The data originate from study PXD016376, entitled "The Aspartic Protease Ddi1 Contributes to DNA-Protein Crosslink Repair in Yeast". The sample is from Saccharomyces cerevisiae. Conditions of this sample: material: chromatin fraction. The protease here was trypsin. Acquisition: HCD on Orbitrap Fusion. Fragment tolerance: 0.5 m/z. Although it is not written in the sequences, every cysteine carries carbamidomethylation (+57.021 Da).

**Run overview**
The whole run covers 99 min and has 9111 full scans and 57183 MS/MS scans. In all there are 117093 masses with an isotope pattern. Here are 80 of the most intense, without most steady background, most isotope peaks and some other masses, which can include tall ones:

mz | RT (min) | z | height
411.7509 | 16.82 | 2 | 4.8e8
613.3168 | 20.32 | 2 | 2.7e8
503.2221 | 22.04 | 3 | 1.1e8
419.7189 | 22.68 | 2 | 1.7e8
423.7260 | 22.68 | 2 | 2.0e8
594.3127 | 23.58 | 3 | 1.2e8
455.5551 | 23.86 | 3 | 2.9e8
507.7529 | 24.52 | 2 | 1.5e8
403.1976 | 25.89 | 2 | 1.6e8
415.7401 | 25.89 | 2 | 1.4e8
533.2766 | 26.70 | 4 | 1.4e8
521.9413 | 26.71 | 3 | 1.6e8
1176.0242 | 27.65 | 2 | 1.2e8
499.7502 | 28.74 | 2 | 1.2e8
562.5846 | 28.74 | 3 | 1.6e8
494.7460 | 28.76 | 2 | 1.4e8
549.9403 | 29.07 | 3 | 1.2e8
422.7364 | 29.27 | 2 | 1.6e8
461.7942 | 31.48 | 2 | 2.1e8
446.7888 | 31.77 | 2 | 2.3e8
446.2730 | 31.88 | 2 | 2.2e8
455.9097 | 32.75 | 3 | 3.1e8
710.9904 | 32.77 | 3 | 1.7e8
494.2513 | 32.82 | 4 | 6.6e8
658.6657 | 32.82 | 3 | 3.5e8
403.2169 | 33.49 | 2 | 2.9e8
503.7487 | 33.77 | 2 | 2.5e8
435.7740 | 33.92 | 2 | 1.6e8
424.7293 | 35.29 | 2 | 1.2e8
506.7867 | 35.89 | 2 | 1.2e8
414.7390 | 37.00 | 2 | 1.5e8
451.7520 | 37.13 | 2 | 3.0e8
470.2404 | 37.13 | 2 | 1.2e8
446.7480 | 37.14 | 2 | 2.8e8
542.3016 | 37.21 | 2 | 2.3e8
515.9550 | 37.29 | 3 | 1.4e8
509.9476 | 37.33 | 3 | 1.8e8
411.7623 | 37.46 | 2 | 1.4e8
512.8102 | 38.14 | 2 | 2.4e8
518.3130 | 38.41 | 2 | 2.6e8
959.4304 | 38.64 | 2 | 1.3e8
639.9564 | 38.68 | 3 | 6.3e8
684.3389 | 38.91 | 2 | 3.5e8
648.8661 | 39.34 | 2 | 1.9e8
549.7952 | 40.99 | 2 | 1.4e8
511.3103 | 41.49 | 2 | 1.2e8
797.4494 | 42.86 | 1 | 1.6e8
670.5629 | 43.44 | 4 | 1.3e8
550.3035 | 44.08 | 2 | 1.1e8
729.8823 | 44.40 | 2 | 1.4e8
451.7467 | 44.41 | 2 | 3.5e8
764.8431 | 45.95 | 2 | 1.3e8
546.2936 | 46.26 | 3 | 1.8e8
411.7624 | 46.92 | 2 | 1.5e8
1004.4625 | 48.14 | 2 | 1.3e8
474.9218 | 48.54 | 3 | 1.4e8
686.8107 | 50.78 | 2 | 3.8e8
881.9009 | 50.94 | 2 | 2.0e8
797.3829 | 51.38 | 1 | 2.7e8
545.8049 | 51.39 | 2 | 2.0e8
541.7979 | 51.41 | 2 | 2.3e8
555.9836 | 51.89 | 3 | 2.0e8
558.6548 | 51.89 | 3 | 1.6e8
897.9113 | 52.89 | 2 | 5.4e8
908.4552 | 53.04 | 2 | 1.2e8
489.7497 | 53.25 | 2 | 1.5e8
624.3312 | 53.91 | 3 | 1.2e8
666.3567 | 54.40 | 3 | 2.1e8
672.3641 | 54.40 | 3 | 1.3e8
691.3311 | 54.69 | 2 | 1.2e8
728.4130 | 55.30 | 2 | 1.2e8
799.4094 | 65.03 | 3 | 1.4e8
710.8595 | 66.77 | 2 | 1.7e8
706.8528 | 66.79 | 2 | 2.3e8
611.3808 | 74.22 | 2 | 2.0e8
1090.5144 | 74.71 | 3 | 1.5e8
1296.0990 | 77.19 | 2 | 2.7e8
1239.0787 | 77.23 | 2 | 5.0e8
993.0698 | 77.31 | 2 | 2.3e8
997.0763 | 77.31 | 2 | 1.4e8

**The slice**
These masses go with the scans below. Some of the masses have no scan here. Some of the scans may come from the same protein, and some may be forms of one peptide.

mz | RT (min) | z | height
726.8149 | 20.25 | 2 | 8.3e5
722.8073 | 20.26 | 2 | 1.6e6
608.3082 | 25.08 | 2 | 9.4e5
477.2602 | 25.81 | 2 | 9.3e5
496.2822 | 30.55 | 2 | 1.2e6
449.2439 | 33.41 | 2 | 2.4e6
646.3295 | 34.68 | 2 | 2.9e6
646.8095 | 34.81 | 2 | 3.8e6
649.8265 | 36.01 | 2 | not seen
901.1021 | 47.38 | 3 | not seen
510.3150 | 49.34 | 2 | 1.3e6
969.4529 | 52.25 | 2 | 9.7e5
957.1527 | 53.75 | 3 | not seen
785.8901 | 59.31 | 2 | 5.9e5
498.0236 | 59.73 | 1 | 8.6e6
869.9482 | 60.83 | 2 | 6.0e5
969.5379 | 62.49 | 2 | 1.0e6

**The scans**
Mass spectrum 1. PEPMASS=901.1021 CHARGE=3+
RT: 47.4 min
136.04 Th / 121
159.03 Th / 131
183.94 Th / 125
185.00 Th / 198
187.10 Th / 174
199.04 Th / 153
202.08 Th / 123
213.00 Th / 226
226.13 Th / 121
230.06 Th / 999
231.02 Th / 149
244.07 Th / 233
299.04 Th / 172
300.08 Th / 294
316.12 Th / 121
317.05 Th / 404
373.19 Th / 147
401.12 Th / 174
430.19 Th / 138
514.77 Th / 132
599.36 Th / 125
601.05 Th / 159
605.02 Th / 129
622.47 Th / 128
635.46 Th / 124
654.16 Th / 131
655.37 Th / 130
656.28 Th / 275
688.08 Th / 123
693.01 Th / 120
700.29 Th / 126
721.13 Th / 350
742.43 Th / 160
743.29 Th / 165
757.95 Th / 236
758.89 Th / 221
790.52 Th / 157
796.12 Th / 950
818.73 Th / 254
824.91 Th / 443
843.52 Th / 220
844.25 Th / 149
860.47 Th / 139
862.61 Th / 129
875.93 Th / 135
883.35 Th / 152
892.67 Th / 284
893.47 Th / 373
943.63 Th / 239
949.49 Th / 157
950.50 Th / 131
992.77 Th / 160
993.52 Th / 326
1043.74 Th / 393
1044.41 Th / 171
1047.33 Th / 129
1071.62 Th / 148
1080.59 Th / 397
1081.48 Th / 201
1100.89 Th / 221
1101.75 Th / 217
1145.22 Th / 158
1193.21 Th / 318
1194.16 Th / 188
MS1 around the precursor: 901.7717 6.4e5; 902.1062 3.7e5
Fragment assignments:
  244.07 y2 +PK
  599.36 y5 +LNK
  943.63 y8 +DND
  1080.59 y9 +H
  843.52 y14^2
  949.49 y16^2 +IV
  993.52 y17^2 +S
  1043.74 y18^2 +T
  1100.89 y19^2 +D
  1193.21 y21^2 +PS
  796.12 y21^3
  824.91 y22^3 +S
  230.06 b2 +ND
  317.05 b3 +S
  226.13 y2-H2O
  213.00 b2-NH3
  299.04 b3-H2O
  700.29 b7-NH3
  202.08 a2
  300.08 b3-NH3 or y5^2
  136.04 imm. Y
  1081.48 y9 isotope
Sequence: NDSPSDTSIVYETVIHDNDLNKPK
Posterior probability: 99%

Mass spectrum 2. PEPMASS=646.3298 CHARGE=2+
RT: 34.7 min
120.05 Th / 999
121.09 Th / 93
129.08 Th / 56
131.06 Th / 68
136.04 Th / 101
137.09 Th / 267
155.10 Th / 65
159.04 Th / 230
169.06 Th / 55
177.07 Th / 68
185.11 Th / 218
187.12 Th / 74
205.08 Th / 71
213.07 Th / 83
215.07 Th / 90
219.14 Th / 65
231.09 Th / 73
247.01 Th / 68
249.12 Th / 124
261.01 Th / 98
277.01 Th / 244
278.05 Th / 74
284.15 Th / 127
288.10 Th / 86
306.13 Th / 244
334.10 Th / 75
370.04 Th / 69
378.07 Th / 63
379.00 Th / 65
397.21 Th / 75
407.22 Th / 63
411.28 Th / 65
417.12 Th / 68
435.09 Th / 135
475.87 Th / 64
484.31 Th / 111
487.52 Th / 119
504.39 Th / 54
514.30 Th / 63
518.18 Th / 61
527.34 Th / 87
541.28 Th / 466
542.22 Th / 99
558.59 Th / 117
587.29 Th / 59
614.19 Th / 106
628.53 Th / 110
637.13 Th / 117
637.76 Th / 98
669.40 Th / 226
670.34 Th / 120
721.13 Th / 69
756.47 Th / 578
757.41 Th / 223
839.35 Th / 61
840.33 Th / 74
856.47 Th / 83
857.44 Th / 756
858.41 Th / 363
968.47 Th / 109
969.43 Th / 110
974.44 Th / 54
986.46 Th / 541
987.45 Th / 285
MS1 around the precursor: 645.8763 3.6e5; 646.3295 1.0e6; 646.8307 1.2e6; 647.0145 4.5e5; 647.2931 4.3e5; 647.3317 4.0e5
Fragment assignments:
  185.11 y1 +R[Label:13C(6)15N(4)]
  284.15 y2 +V
  397.21 y3 +L
  484.31 y4 +S
  541.28 y5 +G
  669.40 y6 +Q
  756.47 y7 +S
  857.44 y8 +T
  986.46 y9 +E
  159.04 b2 +TG
  306.13 b3 +F
  435.09 b4 +E
  839.35 y8-H2O
  840.33 y8-NH3
  968.47 y9-H2O
  969.43 y9-NH3
  288.10 b3-H2O
  417.12 b4-H2O
  518.18 b5-H2O
  131.06 a2
  407.22 a4
  637.13 precursor-H2O^2
  120.05 imm. F
  542.22 y5 isotope
  670.34 y6 isotope
  757.41 y7 isotope
  858.41 y8 isotope
  987.45 y9 isotope
Sequence: TGFETSQGSLVR[Label:13C(6)15N(4)]
Posterior probability: 99%

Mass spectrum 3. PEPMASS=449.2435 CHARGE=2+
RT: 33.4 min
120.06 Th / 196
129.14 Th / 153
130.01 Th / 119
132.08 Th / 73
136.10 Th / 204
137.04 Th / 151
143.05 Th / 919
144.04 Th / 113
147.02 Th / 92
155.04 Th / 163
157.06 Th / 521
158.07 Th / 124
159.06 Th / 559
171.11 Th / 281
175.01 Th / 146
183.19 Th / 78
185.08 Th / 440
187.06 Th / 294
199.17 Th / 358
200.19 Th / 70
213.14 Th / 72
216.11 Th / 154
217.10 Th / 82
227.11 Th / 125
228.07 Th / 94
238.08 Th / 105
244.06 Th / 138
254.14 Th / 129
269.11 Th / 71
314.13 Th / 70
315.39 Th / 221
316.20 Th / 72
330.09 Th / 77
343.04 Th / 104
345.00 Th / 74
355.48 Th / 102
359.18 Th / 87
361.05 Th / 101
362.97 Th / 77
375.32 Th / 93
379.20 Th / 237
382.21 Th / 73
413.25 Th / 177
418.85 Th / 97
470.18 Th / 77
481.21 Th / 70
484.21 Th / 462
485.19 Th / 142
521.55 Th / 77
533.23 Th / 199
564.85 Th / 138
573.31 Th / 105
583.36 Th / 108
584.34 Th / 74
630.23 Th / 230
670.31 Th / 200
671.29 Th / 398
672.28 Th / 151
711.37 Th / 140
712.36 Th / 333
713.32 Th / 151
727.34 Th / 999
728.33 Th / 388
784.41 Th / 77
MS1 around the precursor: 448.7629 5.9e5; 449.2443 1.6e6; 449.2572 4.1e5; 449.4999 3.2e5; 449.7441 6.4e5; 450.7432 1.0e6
Fragment assignments:
  185.08 y1 +R[Label:13C(6)15N(4)]
  314.13 y2 +E
  413.25 y3 +V
  484.21 y4 +A
  670.31 y5 +W
  727.34 y6 +G
  171.11 b2 +AV
  228.07 b3 +G
  143.05 a2
  159.06 imm. W
  728.33 y6 isotope
Sequence: AVGWAVER[Label:13C(6)15N(4)]
Posterior probability: 99%

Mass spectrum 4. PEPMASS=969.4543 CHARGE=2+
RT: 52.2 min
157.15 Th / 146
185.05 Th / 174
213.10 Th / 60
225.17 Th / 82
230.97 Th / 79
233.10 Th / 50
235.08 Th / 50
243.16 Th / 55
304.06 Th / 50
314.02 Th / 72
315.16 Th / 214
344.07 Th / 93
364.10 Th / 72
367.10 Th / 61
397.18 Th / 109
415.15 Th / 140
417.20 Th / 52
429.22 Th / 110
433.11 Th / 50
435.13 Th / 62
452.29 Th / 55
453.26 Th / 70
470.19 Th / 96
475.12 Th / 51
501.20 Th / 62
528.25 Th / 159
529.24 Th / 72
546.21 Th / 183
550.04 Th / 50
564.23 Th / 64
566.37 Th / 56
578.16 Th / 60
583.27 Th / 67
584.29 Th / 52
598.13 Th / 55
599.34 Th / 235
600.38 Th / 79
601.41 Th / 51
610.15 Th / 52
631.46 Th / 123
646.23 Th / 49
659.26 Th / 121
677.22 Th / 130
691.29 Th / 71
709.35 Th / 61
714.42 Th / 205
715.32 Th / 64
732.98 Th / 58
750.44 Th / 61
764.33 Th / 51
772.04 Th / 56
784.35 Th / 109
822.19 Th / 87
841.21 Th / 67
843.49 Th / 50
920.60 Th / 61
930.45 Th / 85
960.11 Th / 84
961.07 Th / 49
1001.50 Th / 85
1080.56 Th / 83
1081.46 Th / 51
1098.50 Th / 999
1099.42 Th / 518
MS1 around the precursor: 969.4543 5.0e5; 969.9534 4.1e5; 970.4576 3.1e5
Fragment assignments:
  315.16 y3 +PAK
  429.22 y4 +N
  599.34 y6 +GI
  714.42 y7 +N[Deamidated]
  843.49 y8 +E
  930.45 y9 +S
  1001.50 y10 +A
  501.20 y10^2
  1098.50 y11 +P
  631.46 y12^2 +Y
  185.05 b2 +AL
  314.02 b3 +E
  415.15 b4 +T
  546.21 b5 +M
  677.22 b6 +M
  1080.56 y11-H2O
  397.18 b4-H2O
  528.25 b5-H2O
  659.26 b6-H2O
  822.19 b7-H2O
  157.15 a2
  600.38 y6 isotope
  715.32 y7 isotope
  1099.42 y11 isotope
Sequence: ALETMMYPASEN[Deamidated]GINPAK
Posterior probability: 95%

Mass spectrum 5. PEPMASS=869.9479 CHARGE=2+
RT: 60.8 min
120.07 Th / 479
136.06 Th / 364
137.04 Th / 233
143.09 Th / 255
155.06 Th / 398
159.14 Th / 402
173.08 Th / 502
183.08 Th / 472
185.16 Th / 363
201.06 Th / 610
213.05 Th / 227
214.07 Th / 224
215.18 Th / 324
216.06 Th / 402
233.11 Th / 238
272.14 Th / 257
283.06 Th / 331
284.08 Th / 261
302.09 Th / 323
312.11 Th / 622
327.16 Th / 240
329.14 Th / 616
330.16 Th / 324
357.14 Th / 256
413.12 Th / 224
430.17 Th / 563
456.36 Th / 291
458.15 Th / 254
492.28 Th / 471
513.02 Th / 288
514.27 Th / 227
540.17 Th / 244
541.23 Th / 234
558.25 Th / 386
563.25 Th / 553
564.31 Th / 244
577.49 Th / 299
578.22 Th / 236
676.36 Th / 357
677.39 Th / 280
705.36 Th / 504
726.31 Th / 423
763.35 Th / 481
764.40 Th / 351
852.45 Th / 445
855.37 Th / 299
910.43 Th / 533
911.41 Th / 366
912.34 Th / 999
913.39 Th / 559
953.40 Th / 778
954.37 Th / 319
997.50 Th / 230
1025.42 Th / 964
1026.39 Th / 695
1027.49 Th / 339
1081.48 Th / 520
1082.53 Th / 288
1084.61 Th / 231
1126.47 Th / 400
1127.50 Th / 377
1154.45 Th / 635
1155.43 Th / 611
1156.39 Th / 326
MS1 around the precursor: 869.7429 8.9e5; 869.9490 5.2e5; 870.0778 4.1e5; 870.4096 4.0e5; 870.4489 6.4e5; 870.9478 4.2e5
Fragment assignments:
  155.06 y1 +K[Label:13C(6)15N(2)]
  283.06 y2 +Q
  430.17 y3 +F
  558.25 y4 +Q
  705.36 y5 +F
  852.45 y6 +F
  953.40 y7 +T
  1081.48 y8 +Q
  201.06 b2 +VT
  458.15 b5 +EAG
  413.12 y3-NH3
  540.17 y4-H2O
  183.08 b2-H2O
  312.11 b3-H2O
  173.08 a2
  302.09 a3
  120.07 imm. F
  954.37 y7 isotope
  1082.53 y8 isotope
Sequence: VTEAGSLQTFFQFQK[Label:13C(6)15N(2)]
Posterior probability: 99%

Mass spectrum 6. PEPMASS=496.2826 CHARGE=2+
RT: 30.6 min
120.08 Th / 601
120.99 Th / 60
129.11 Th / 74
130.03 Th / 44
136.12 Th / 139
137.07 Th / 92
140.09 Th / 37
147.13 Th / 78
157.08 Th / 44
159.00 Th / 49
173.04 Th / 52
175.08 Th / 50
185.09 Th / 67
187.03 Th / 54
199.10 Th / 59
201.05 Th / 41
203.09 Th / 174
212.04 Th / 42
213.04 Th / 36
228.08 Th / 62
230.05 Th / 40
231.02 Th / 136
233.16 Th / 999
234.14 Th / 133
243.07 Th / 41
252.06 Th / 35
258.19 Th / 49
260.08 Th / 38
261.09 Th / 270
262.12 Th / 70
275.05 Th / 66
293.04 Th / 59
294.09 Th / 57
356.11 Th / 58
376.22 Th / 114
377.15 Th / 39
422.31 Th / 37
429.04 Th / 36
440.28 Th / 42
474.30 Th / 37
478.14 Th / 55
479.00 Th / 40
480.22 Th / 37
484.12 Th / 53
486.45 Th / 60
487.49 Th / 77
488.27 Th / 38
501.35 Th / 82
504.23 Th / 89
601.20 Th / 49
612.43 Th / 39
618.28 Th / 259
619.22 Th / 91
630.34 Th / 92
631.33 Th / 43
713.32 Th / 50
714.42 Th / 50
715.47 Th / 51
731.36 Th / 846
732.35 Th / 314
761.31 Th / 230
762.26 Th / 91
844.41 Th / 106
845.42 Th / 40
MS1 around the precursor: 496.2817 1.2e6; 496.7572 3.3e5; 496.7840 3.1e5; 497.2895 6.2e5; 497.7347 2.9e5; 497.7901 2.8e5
Fragment assignments:
  147.13 y1 +K
  275.05 y2 +Q
  376.22 y3 +T
  504.23 y4 +Q
  618.28 y5 +N
  731.36 y6 +L
  844.41 y7 +I
  261.09 b2 +FI
  845.42 b7
  129.11 y1-H2O
  258.19 y2-NH3
  713.32 y6-H2O
  243.07 b2-H2O
  356.11 b3-H2O
  233.16 a2
  377.15 y3 isotope
  619.22 y5 isotope
  732.35 y6 isotope
Sequence: FILNQTQK
Posterior probability: 99%

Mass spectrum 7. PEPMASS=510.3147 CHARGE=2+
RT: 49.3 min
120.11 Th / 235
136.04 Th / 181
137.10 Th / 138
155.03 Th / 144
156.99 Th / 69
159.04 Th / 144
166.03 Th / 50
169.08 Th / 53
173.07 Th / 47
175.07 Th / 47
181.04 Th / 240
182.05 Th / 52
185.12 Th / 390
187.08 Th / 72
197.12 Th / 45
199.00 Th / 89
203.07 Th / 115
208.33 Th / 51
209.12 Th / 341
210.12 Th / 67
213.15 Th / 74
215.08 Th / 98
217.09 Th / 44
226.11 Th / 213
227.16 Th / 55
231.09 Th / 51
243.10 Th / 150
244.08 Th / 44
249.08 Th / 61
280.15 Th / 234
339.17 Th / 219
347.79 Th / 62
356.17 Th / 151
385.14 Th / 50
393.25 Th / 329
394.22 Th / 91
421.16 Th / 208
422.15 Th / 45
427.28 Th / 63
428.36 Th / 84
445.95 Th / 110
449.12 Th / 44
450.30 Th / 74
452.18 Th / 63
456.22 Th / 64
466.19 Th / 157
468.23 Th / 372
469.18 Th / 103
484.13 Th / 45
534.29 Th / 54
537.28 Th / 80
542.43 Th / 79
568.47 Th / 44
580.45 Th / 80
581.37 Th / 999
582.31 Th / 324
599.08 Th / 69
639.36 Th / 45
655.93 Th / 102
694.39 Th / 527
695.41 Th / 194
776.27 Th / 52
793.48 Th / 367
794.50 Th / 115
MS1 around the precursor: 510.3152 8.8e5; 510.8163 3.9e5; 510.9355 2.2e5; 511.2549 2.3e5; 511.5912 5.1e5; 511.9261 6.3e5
Fragment assignments:
  155.03 y1 +K[Label:13C(6)15N(2)]
  226.11 y2 +A
  339.17 y3 +I
  468.23 y4 +E
  581.37 y5 +L
  694.39 y6 +I
  347.79 y6^2
  793.48 y7 +V
  445.95 y8^2 +P
  450.30 y4-H2O
  421.16 b4-H2O
  534.29 b5-H2O
  199.00 a2
  209.12 b2-H2O or y2-NH3
  422.15 b4-H2O isotope
  469.18 y4 isotope
  582.31 y5 isotope
  695.41 y6 isotope
Sequence: EPVILEIAK[Label:13C(6)15N(2)]
Posterior probability: 99%

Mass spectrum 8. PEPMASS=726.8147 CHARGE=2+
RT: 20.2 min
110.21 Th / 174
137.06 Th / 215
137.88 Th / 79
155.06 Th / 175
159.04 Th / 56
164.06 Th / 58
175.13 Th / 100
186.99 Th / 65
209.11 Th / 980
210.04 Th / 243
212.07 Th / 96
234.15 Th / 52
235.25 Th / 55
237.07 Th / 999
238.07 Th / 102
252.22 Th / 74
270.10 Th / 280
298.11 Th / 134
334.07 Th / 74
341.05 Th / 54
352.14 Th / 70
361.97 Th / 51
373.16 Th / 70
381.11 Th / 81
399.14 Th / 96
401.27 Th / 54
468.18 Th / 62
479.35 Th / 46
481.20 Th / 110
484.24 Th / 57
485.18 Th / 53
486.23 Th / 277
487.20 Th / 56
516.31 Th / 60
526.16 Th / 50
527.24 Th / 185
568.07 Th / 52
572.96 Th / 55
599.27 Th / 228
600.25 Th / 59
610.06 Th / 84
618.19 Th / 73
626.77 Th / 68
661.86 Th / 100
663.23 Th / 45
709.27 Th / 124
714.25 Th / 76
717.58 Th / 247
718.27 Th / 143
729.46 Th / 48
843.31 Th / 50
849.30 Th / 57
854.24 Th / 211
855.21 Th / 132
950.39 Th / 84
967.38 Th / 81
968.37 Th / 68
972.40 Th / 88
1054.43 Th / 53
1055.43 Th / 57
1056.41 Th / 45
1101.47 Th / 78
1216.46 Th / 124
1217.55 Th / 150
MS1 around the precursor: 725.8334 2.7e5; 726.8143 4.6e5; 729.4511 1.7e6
Fragment assignments:
  155.06 y1 +K[Label:13C(6)15N(2)]
  270.10 y2 +D
  399.14 y3 +E
  486.23 y4 +S
  599.27 y5 +L
  714.25 y6 +D
  843.31 y7 +E
  972.40 y8 +E
  1101.47 y9 +E
  1216.46 y10 +D
  237.07 b2 +HV
  352.14 b3 +D
  481.20 b4 +E
  610.06 b5 +E
  854.24 b7 +ED
  967.38 b8 +L
  1054.43 b9 +S
  137.06 y1-H2O
  381.11 y3-H2O
  468.18 y4-H2O
  334.07 b3-H2O
  209.11 a2
  717.58 precursor-H2O^2
  487.20 y4 isotope
  600.25 y5 isotope
  855.21 b7 isotope
Sequence: HVDEEEDLSEDK[Label:13C(6)15N(2)]
Posterior probability: 99%

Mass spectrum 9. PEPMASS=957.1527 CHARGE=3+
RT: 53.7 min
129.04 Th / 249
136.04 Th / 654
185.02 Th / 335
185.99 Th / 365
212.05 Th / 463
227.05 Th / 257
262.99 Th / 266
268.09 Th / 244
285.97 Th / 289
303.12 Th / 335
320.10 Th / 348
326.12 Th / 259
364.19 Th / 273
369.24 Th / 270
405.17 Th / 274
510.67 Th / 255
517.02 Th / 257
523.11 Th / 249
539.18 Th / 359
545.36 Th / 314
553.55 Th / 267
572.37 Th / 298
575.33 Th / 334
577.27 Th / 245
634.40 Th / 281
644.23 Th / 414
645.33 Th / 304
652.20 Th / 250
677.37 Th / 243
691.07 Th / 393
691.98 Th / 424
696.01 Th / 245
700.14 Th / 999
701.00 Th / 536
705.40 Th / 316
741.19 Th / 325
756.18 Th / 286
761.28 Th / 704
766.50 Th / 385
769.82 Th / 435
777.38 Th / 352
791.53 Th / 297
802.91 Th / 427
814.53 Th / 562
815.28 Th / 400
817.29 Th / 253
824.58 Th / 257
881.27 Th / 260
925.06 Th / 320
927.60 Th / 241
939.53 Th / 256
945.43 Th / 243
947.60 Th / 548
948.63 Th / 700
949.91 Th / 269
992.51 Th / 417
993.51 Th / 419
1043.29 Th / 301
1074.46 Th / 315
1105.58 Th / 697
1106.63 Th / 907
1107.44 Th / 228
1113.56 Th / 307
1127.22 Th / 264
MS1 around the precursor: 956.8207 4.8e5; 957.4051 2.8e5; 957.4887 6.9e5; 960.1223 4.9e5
Fragment assignments:
  303.12 y2 +QR
  545.36 y4 +EI
  644.23 y5 +V
  814.53 y7 +GI
  700.14 y13^2
  939.53 y17^2
  766.50 b7
  992.51 b9 +IL
  1105.58 b10 +I
  553.55 b10^2
  927.60 b17^2
  1113.56 b21^2
  185.99 a2
  136.04 imm. Y
Sequence: NVNEATHILIYTTPNN[Deamidated]GSDGIVEIQR
Posterior probability: 50%
Alternatives: NVNEATHILIYTTPN[Deamidated]NGSDGIVEIQR (prob. 10%); NVNEATHILIYTTPNNGSDGIVEIQR isolated at M+1 (prob. 10%); other (prob. 30%)

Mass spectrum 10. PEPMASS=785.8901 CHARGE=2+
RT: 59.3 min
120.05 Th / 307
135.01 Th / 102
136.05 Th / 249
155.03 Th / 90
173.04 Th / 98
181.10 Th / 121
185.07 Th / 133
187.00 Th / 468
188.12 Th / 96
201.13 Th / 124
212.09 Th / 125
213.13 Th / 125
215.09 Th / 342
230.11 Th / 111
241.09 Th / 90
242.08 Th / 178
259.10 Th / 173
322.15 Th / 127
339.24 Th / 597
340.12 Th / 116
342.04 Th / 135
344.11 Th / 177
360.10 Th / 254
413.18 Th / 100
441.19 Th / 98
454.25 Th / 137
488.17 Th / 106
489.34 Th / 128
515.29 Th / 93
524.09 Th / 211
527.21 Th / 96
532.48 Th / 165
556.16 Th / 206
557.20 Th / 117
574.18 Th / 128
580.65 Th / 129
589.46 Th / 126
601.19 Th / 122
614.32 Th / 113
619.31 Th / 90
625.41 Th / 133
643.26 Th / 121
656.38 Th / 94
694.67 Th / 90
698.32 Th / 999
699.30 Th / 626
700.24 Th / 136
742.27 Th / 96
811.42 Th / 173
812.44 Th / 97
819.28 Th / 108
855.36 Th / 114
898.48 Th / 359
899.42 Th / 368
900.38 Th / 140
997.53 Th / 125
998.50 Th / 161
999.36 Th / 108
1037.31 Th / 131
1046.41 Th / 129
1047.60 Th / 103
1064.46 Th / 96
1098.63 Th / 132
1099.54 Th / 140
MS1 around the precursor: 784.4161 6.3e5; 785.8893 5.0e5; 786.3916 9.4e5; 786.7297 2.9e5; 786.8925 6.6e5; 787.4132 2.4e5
Fragment assignments:
  155.03 y1 +K[Label:13C(6)15N(2)]
  242.08 y2 +S
  339.24 y3 +P
  454.25 y4 +D
  601.19 y5 +F
  698.32 y6 +P
  811.42 y7 +I
  898.48 y8 +S
  997.53 y9 +V
  1098.63 y10 +T
  614.32 y11^2 +E
  215.09 b2 +DV
  344.11 b3 +E
  574.18 b5 +ET
  322.15 y3-NH3
  556.16 b5-H2O
  742.27 b7-H2O
  855.36 b8-H2O
  1099.54 b10-H2O
  187.00 a2
  120.05 imm. F
  812.44 y7 isotope
Sequence: DVEETVSIPFDPSK[Label:13C(6)15N(2)]
Posterior probability: 99%

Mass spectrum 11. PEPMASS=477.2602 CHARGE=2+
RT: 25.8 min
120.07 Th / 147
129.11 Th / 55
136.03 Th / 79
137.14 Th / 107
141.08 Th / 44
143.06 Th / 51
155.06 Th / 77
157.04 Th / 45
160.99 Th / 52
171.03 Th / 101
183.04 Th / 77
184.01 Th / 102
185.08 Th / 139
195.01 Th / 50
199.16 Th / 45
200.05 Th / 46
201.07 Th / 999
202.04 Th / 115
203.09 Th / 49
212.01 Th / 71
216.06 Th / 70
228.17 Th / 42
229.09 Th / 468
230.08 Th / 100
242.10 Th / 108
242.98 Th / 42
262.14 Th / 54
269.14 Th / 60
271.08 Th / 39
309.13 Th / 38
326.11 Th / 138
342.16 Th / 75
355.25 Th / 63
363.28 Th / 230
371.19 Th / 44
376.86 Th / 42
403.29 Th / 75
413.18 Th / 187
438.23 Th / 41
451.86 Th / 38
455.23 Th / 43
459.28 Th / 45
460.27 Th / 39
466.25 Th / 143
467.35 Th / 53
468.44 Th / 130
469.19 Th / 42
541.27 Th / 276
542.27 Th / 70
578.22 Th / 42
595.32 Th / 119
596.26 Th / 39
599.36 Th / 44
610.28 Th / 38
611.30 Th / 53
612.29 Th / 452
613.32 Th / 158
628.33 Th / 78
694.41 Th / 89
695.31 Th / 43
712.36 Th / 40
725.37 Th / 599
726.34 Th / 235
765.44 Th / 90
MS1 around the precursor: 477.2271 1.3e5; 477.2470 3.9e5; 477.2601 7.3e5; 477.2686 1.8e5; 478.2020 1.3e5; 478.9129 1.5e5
Fragment assignments:
  155.06 y1 +K[Label:13C(6)15N(2)]
  269.14 y2 +N
  326.11 y3 +G
  541.27 y5 +SQ
  612.29 y6 +A
  725.37 y7 +L
  363.28 y7^2
  229.09 b2 +DL
  342.16 b3 +L
  413.18 b4 +A
  628.33 b6 +SQ
  137.14 y1-H2O
  309.13 y3-NH3
  595.32 y6-NH3
  610.28 b6-H2O
  611.30 b6-NH3
  201.07 a2
  468.44 precursor-H2O^2
  542.27 y5 isotope
  596.26 y6-NH3 isotope
  613.32 y6 isotope
  726.34 y7 isotope
Sequence: DLLASQGNK[Label:13C(6)15N(2)]
Posterior probability: 99%

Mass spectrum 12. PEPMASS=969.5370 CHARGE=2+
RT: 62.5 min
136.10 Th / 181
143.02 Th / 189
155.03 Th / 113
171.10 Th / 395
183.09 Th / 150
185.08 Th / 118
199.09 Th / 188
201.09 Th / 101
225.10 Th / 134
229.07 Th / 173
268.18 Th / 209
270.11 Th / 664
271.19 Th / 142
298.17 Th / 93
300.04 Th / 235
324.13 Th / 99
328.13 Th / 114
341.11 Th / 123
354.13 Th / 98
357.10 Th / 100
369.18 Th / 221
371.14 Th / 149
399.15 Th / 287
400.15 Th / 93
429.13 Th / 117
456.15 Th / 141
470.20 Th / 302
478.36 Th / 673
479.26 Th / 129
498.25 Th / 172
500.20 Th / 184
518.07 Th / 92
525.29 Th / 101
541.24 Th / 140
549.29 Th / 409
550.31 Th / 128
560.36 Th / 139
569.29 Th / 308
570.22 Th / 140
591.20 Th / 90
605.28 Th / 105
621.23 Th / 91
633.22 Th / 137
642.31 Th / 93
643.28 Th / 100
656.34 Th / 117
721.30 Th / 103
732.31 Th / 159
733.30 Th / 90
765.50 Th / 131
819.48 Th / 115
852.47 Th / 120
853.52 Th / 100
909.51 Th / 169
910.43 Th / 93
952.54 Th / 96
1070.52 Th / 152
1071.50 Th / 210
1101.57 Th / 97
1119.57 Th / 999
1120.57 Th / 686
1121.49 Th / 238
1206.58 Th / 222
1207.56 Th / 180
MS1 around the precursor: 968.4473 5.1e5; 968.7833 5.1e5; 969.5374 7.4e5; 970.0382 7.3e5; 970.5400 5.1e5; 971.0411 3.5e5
Fragment assignments:
  155.03 y1 +K[Label:13C(6)15N(2)]
  268.18 y2 +L
  478.36 y4 +PL
  549.29 y5 +A
  765.50 y7 +TD
  852.47 y8 +S
  909.51 y9 +G
  1119.57 y11 +PL
  560.36 y11^2
  1206.58 y12 +S
  171.10 b2 +GI
  270.11 b3 +V
  369.18 b4 +V
  498.25 b5 +E
  569.29 b6 +A
  732.31 b7 +Y
  819.48 b8 +S
  1101.57 y11-H2O
  143.02 a2
  341.11 a4
  470.20 a5
  541.24 a6
  136.10 imm. Y
  479.26 y4 isotope
  550.31 y5 isotope
  570.22 b6 isotope
  733.30 b7 isotope
  910.43 y9 isotope
  1120.57 y11 isotope
  1207.56 y12 isotope
Sequence: GIVVEAYSPLGSTDAPLLK[Label:13C(6)15N(2)]
Posterior probability: 99%

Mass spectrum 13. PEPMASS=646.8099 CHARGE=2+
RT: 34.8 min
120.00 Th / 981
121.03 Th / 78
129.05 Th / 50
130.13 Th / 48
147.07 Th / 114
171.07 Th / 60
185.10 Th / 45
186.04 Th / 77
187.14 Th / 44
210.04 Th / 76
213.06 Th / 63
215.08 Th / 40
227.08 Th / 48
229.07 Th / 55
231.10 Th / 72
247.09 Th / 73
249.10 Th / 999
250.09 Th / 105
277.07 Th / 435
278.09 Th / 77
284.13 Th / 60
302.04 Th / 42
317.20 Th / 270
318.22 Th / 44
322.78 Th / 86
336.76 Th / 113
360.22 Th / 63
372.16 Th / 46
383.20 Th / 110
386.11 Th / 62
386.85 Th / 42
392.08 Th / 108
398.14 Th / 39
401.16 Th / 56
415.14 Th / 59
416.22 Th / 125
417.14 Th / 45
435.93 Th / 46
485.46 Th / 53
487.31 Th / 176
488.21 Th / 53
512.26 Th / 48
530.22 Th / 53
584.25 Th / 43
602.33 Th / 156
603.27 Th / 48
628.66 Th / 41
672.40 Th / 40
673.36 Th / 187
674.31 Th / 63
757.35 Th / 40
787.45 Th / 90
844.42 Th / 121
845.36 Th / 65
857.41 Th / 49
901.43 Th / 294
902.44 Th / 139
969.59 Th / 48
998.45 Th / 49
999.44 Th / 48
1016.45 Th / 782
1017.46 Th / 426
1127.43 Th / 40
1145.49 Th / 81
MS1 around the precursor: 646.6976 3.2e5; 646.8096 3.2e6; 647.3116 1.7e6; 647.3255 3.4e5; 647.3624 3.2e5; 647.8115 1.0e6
Fragment assignments:
  147.07 y1 +K
  317.20 y3 +GL
  416.22 y4 +V
  487.31 y5 +A
  602.33 y6 +D
  673.36 y7 +A
  787.45 y8 +N
  844.42 y9 +G
  901.43 y10 +G
  1016.45 y11 +D
  1145.49 y12 +E
  277.07 b2 +FE
  392.08 b3 +D
  129.05 y1-H2O
  398.14 y4-H2O
  584.25 y6-H2O
  998.45 y11-H2O
  1127.43 y12-H2O
  249.10 a2
  417.14 y4 isotope
  845.36 y9 isotope
  902.44 y10 isotope
  1017.46 y11 isotope
Sequence: FEDGGNADAVGLK
Posterior probability: 99%

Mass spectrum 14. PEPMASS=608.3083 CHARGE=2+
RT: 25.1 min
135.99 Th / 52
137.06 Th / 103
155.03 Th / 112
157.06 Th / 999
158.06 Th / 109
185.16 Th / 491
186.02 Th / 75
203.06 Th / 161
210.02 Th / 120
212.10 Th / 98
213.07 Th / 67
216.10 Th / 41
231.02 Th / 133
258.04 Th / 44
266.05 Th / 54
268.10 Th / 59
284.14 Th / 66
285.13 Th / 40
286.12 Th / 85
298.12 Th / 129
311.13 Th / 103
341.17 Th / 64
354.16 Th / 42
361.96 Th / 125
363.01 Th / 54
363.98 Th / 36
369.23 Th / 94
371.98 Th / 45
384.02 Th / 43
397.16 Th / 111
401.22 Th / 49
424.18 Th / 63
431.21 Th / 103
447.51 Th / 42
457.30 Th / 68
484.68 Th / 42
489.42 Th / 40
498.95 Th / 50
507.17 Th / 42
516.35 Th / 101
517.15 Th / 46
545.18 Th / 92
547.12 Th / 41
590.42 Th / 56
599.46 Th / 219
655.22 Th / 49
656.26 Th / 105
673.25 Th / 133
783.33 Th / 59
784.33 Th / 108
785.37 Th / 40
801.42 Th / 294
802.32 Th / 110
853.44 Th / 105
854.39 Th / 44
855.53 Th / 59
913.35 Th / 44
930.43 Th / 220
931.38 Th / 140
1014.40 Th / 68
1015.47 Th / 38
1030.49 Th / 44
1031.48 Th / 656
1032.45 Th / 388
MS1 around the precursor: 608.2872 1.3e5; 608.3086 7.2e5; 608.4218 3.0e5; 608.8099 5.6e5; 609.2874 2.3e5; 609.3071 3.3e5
Fragment assignments:
  155.03 y1 +K[Label:13C(6)15N(2)]
  284.14 y2 +E
  431.21 y3 +F
  545.18 y4 +N
  673.25 y5 +Q
  801.42 y6 +Q
  401.22 y6^2
  930.43 y7 +E
  1031.48 y8 +T
  516.35 y8^2
  185.16 b2 +AI
  286.12 b3 +T
  785.37 b7
  137.06 y1-H2O
  655.22 y5-H2O
  656.26 y5-NH3
  783.33 y6-H2O
  784.33 y6-NH3
  913.35 y7-NH3
  1014.40 y8-NH3
  268.10 b3-H2O
  397.16 b4-H2O
  157.06 a2
  599.46 precursor-H2O^2
  802.32 y6 isotope
  931.38 y7 isotope
  1015.47 y8-NH3 isotope
  1032.45 y8 isotope
Sequence: AITEQQNFEK[Label:13C(6)15N(2)]
Posterior probability: 99%

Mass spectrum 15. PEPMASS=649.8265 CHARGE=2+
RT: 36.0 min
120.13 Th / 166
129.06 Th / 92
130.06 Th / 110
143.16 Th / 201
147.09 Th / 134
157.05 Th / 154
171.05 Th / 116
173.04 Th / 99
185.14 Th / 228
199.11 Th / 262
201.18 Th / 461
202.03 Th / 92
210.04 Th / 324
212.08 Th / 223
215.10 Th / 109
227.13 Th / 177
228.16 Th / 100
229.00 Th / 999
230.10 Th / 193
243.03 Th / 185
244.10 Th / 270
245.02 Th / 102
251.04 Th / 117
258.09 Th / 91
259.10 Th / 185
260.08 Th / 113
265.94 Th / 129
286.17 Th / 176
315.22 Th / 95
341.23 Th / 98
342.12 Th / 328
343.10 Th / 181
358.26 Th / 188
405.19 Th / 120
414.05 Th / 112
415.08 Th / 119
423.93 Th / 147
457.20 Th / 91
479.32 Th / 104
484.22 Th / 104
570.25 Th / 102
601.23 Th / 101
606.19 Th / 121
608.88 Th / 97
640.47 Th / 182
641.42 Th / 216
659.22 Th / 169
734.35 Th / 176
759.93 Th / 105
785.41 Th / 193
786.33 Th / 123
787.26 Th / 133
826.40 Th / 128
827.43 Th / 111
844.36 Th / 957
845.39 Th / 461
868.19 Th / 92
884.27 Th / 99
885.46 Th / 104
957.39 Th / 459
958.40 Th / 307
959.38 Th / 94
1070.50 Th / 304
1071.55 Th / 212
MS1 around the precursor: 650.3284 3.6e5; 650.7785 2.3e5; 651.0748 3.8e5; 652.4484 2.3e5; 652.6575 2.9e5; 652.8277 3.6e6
Fragment assignments:
  185.14 y1 +R[Label:13C(6)15N(4)]
  286.17 y2 +T
  415.08 y3 +E
  659.22 y5 +ED
  787.26 y6 +Q
  844.36 y7 +G
  957.39 y8 +L
  479.32 y8^2
  1070.50 y9 +I
  229.00 b2 +VE
  342.12 b3 +I
  201.18 a2
  845.39 y7 isotope
  958.40 y8 isotope
  1071.55 y9 isotope
Sequence: VEILGQEDETR[Label:13C(6)15N(4)]
Posterior probability: 99%

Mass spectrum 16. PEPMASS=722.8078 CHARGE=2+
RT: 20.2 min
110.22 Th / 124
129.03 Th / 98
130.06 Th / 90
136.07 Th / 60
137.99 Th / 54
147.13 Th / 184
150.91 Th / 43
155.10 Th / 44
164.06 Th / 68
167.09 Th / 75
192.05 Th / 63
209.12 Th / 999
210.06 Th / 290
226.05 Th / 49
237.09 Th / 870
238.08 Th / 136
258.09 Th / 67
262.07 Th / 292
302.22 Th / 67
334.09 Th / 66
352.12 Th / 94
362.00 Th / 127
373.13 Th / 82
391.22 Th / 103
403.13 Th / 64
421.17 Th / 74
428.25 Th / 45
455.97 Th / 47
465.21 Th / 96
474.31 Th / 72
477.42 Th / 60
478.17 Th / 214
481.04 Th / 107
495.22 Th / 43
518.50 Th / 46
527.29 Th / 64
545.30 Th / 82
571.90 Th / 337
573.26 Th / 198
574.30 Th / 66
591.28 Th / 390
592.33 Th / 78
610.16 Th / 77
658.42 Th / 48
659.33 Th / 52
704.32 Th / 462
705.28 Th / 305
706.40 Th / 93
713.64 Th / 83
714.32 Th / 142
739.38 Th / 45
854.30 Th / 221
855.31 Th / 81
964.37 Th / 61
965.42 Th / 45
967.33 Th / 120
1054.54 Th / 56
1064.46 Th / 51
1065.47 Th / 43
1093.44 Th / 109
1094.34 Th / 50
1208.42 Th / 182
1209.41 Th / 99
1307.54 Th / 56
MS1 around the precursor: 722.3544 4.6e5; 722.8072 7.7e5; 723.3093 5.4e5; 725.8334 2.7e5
Relative to scan 8, the neutral mass is about 8.01 Da lighter. The peaks in common include that scan's b2, b3, b4, b5, b7, b8 and b9. Shifted by that mass: scan 8's y1 to 147.13, y2 to 262.07, y3 to 391.22, y4 to 478.17, y5 to 591.28.
Fragment assignments:
  147.13 y1 +K
  262.07 y2 +D
  391.22 y3 +E
  478.17 y4 +S
  591.28 y5 +L
  964.37 y8 +EED
  1093.44 y9 +E
  1208.42 y10 +D
  1307.54 y11 +V
  237.09 b2 +HV
  352.12 b3 +D
  481.04 b4 +E
  610.16 b5 +E
  739.38 b6 +E
  854.30 b7 +D
  967.33 b8 +L
  1054.54 b9 +S
  129.03 y1-H2O
  373.13 y3-H2O
  573.26 y5-H2O
  334.09 b3-H2O
  209.12 a2
  713.64 precursor-H2O^2
  855.31 b7 isotope
  965.42 y8 isotope
  1094.34 y9 isotope
  1209.41 y10 isotope
Sequence: HVDEEEDLSEDK
Posterior probability: 99%

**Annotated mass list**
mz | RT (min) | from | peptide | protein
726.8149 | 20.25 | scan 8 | HVDEEEDLSEDK[Label:13C(6)15N(2)] | NPL6
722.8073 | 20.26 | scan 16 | HVDEEEDLSEDK | NPL6
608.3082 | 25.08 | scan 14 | AITEQQNFEK[Label:13C(6)15N(2)] | NPL6
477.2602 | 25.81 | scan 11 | DLLASQGNK[Label:13C(6)15N(2)] | GCY1
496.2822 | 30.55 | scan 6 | FILNQTQK | NPL6
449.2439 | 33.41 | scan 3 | AVGWAVER[Label:13C(6)15N(4)] | SPF1
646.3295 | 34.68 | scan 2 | TGFETSQGSLVR[Label:13C(6)15N(4)] | SPF1
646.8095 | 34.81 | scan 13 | FEDGGNADAVGLK | NEW1
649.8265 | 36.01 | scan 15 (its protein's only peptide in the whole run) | VEILGQEDETR[Label:13C(6)15N(4)] | RTG2 (rests on one peptide)
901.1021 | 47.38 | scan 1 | NDSPSDTSIVYETVIHDNDLNKPK | NPL6
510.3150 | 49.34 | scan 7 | EPVILEIAK[Label:13C(6)15N(2)] | GCY1
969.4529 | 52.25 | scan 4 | ALETMMYPASEN[Deamidated]GINPAK | NPL6
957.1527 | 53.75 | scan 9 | NVNEATHILIYTTPNN[Deamidated]GSDGIVEIQR (only a guess) | SPF1, if the peptide is right
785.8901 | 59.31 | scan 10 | DVEETVSIPFDPSK[Label:13C(6)15N(2)] | SPF1
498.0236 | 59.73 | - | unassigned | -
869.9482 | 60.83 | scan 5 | VTEAGSLQTFFQFQK[Label:13C(6)15N(2)] | SPF1
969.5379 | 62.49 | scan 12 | GIVVEAYSPLGSTDAPLLK[Label:13C(6)15N(2)] | GCY1

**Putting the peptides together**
- Scans 1, 4, 6, 8, 14 and 16: 5 peptides of Chromatin structure-remodeling complex subunit RSC7 (NPL6, P32832). These scans cover residues 78-89, 192-199, 271-288, 376-399 and 421-430 of its 435 residues.
- Scans 2, 3, 5 and 10: 4 peptides of Endoplasmic reticulum transmembrane helix translocase (SPF1, P39986). These scans cover residues 118-132, 372-383, 555-562 and 736-749 of its 1215 residues. Scan 9 may belong here too.
- Scans 7, 11 and 12: 3 peptides of Glycerol 2-dehydrogenase (NADP(+)) (GCY1, P14065). These scans cover residues 178-186 and 213-240 of its 312 residues.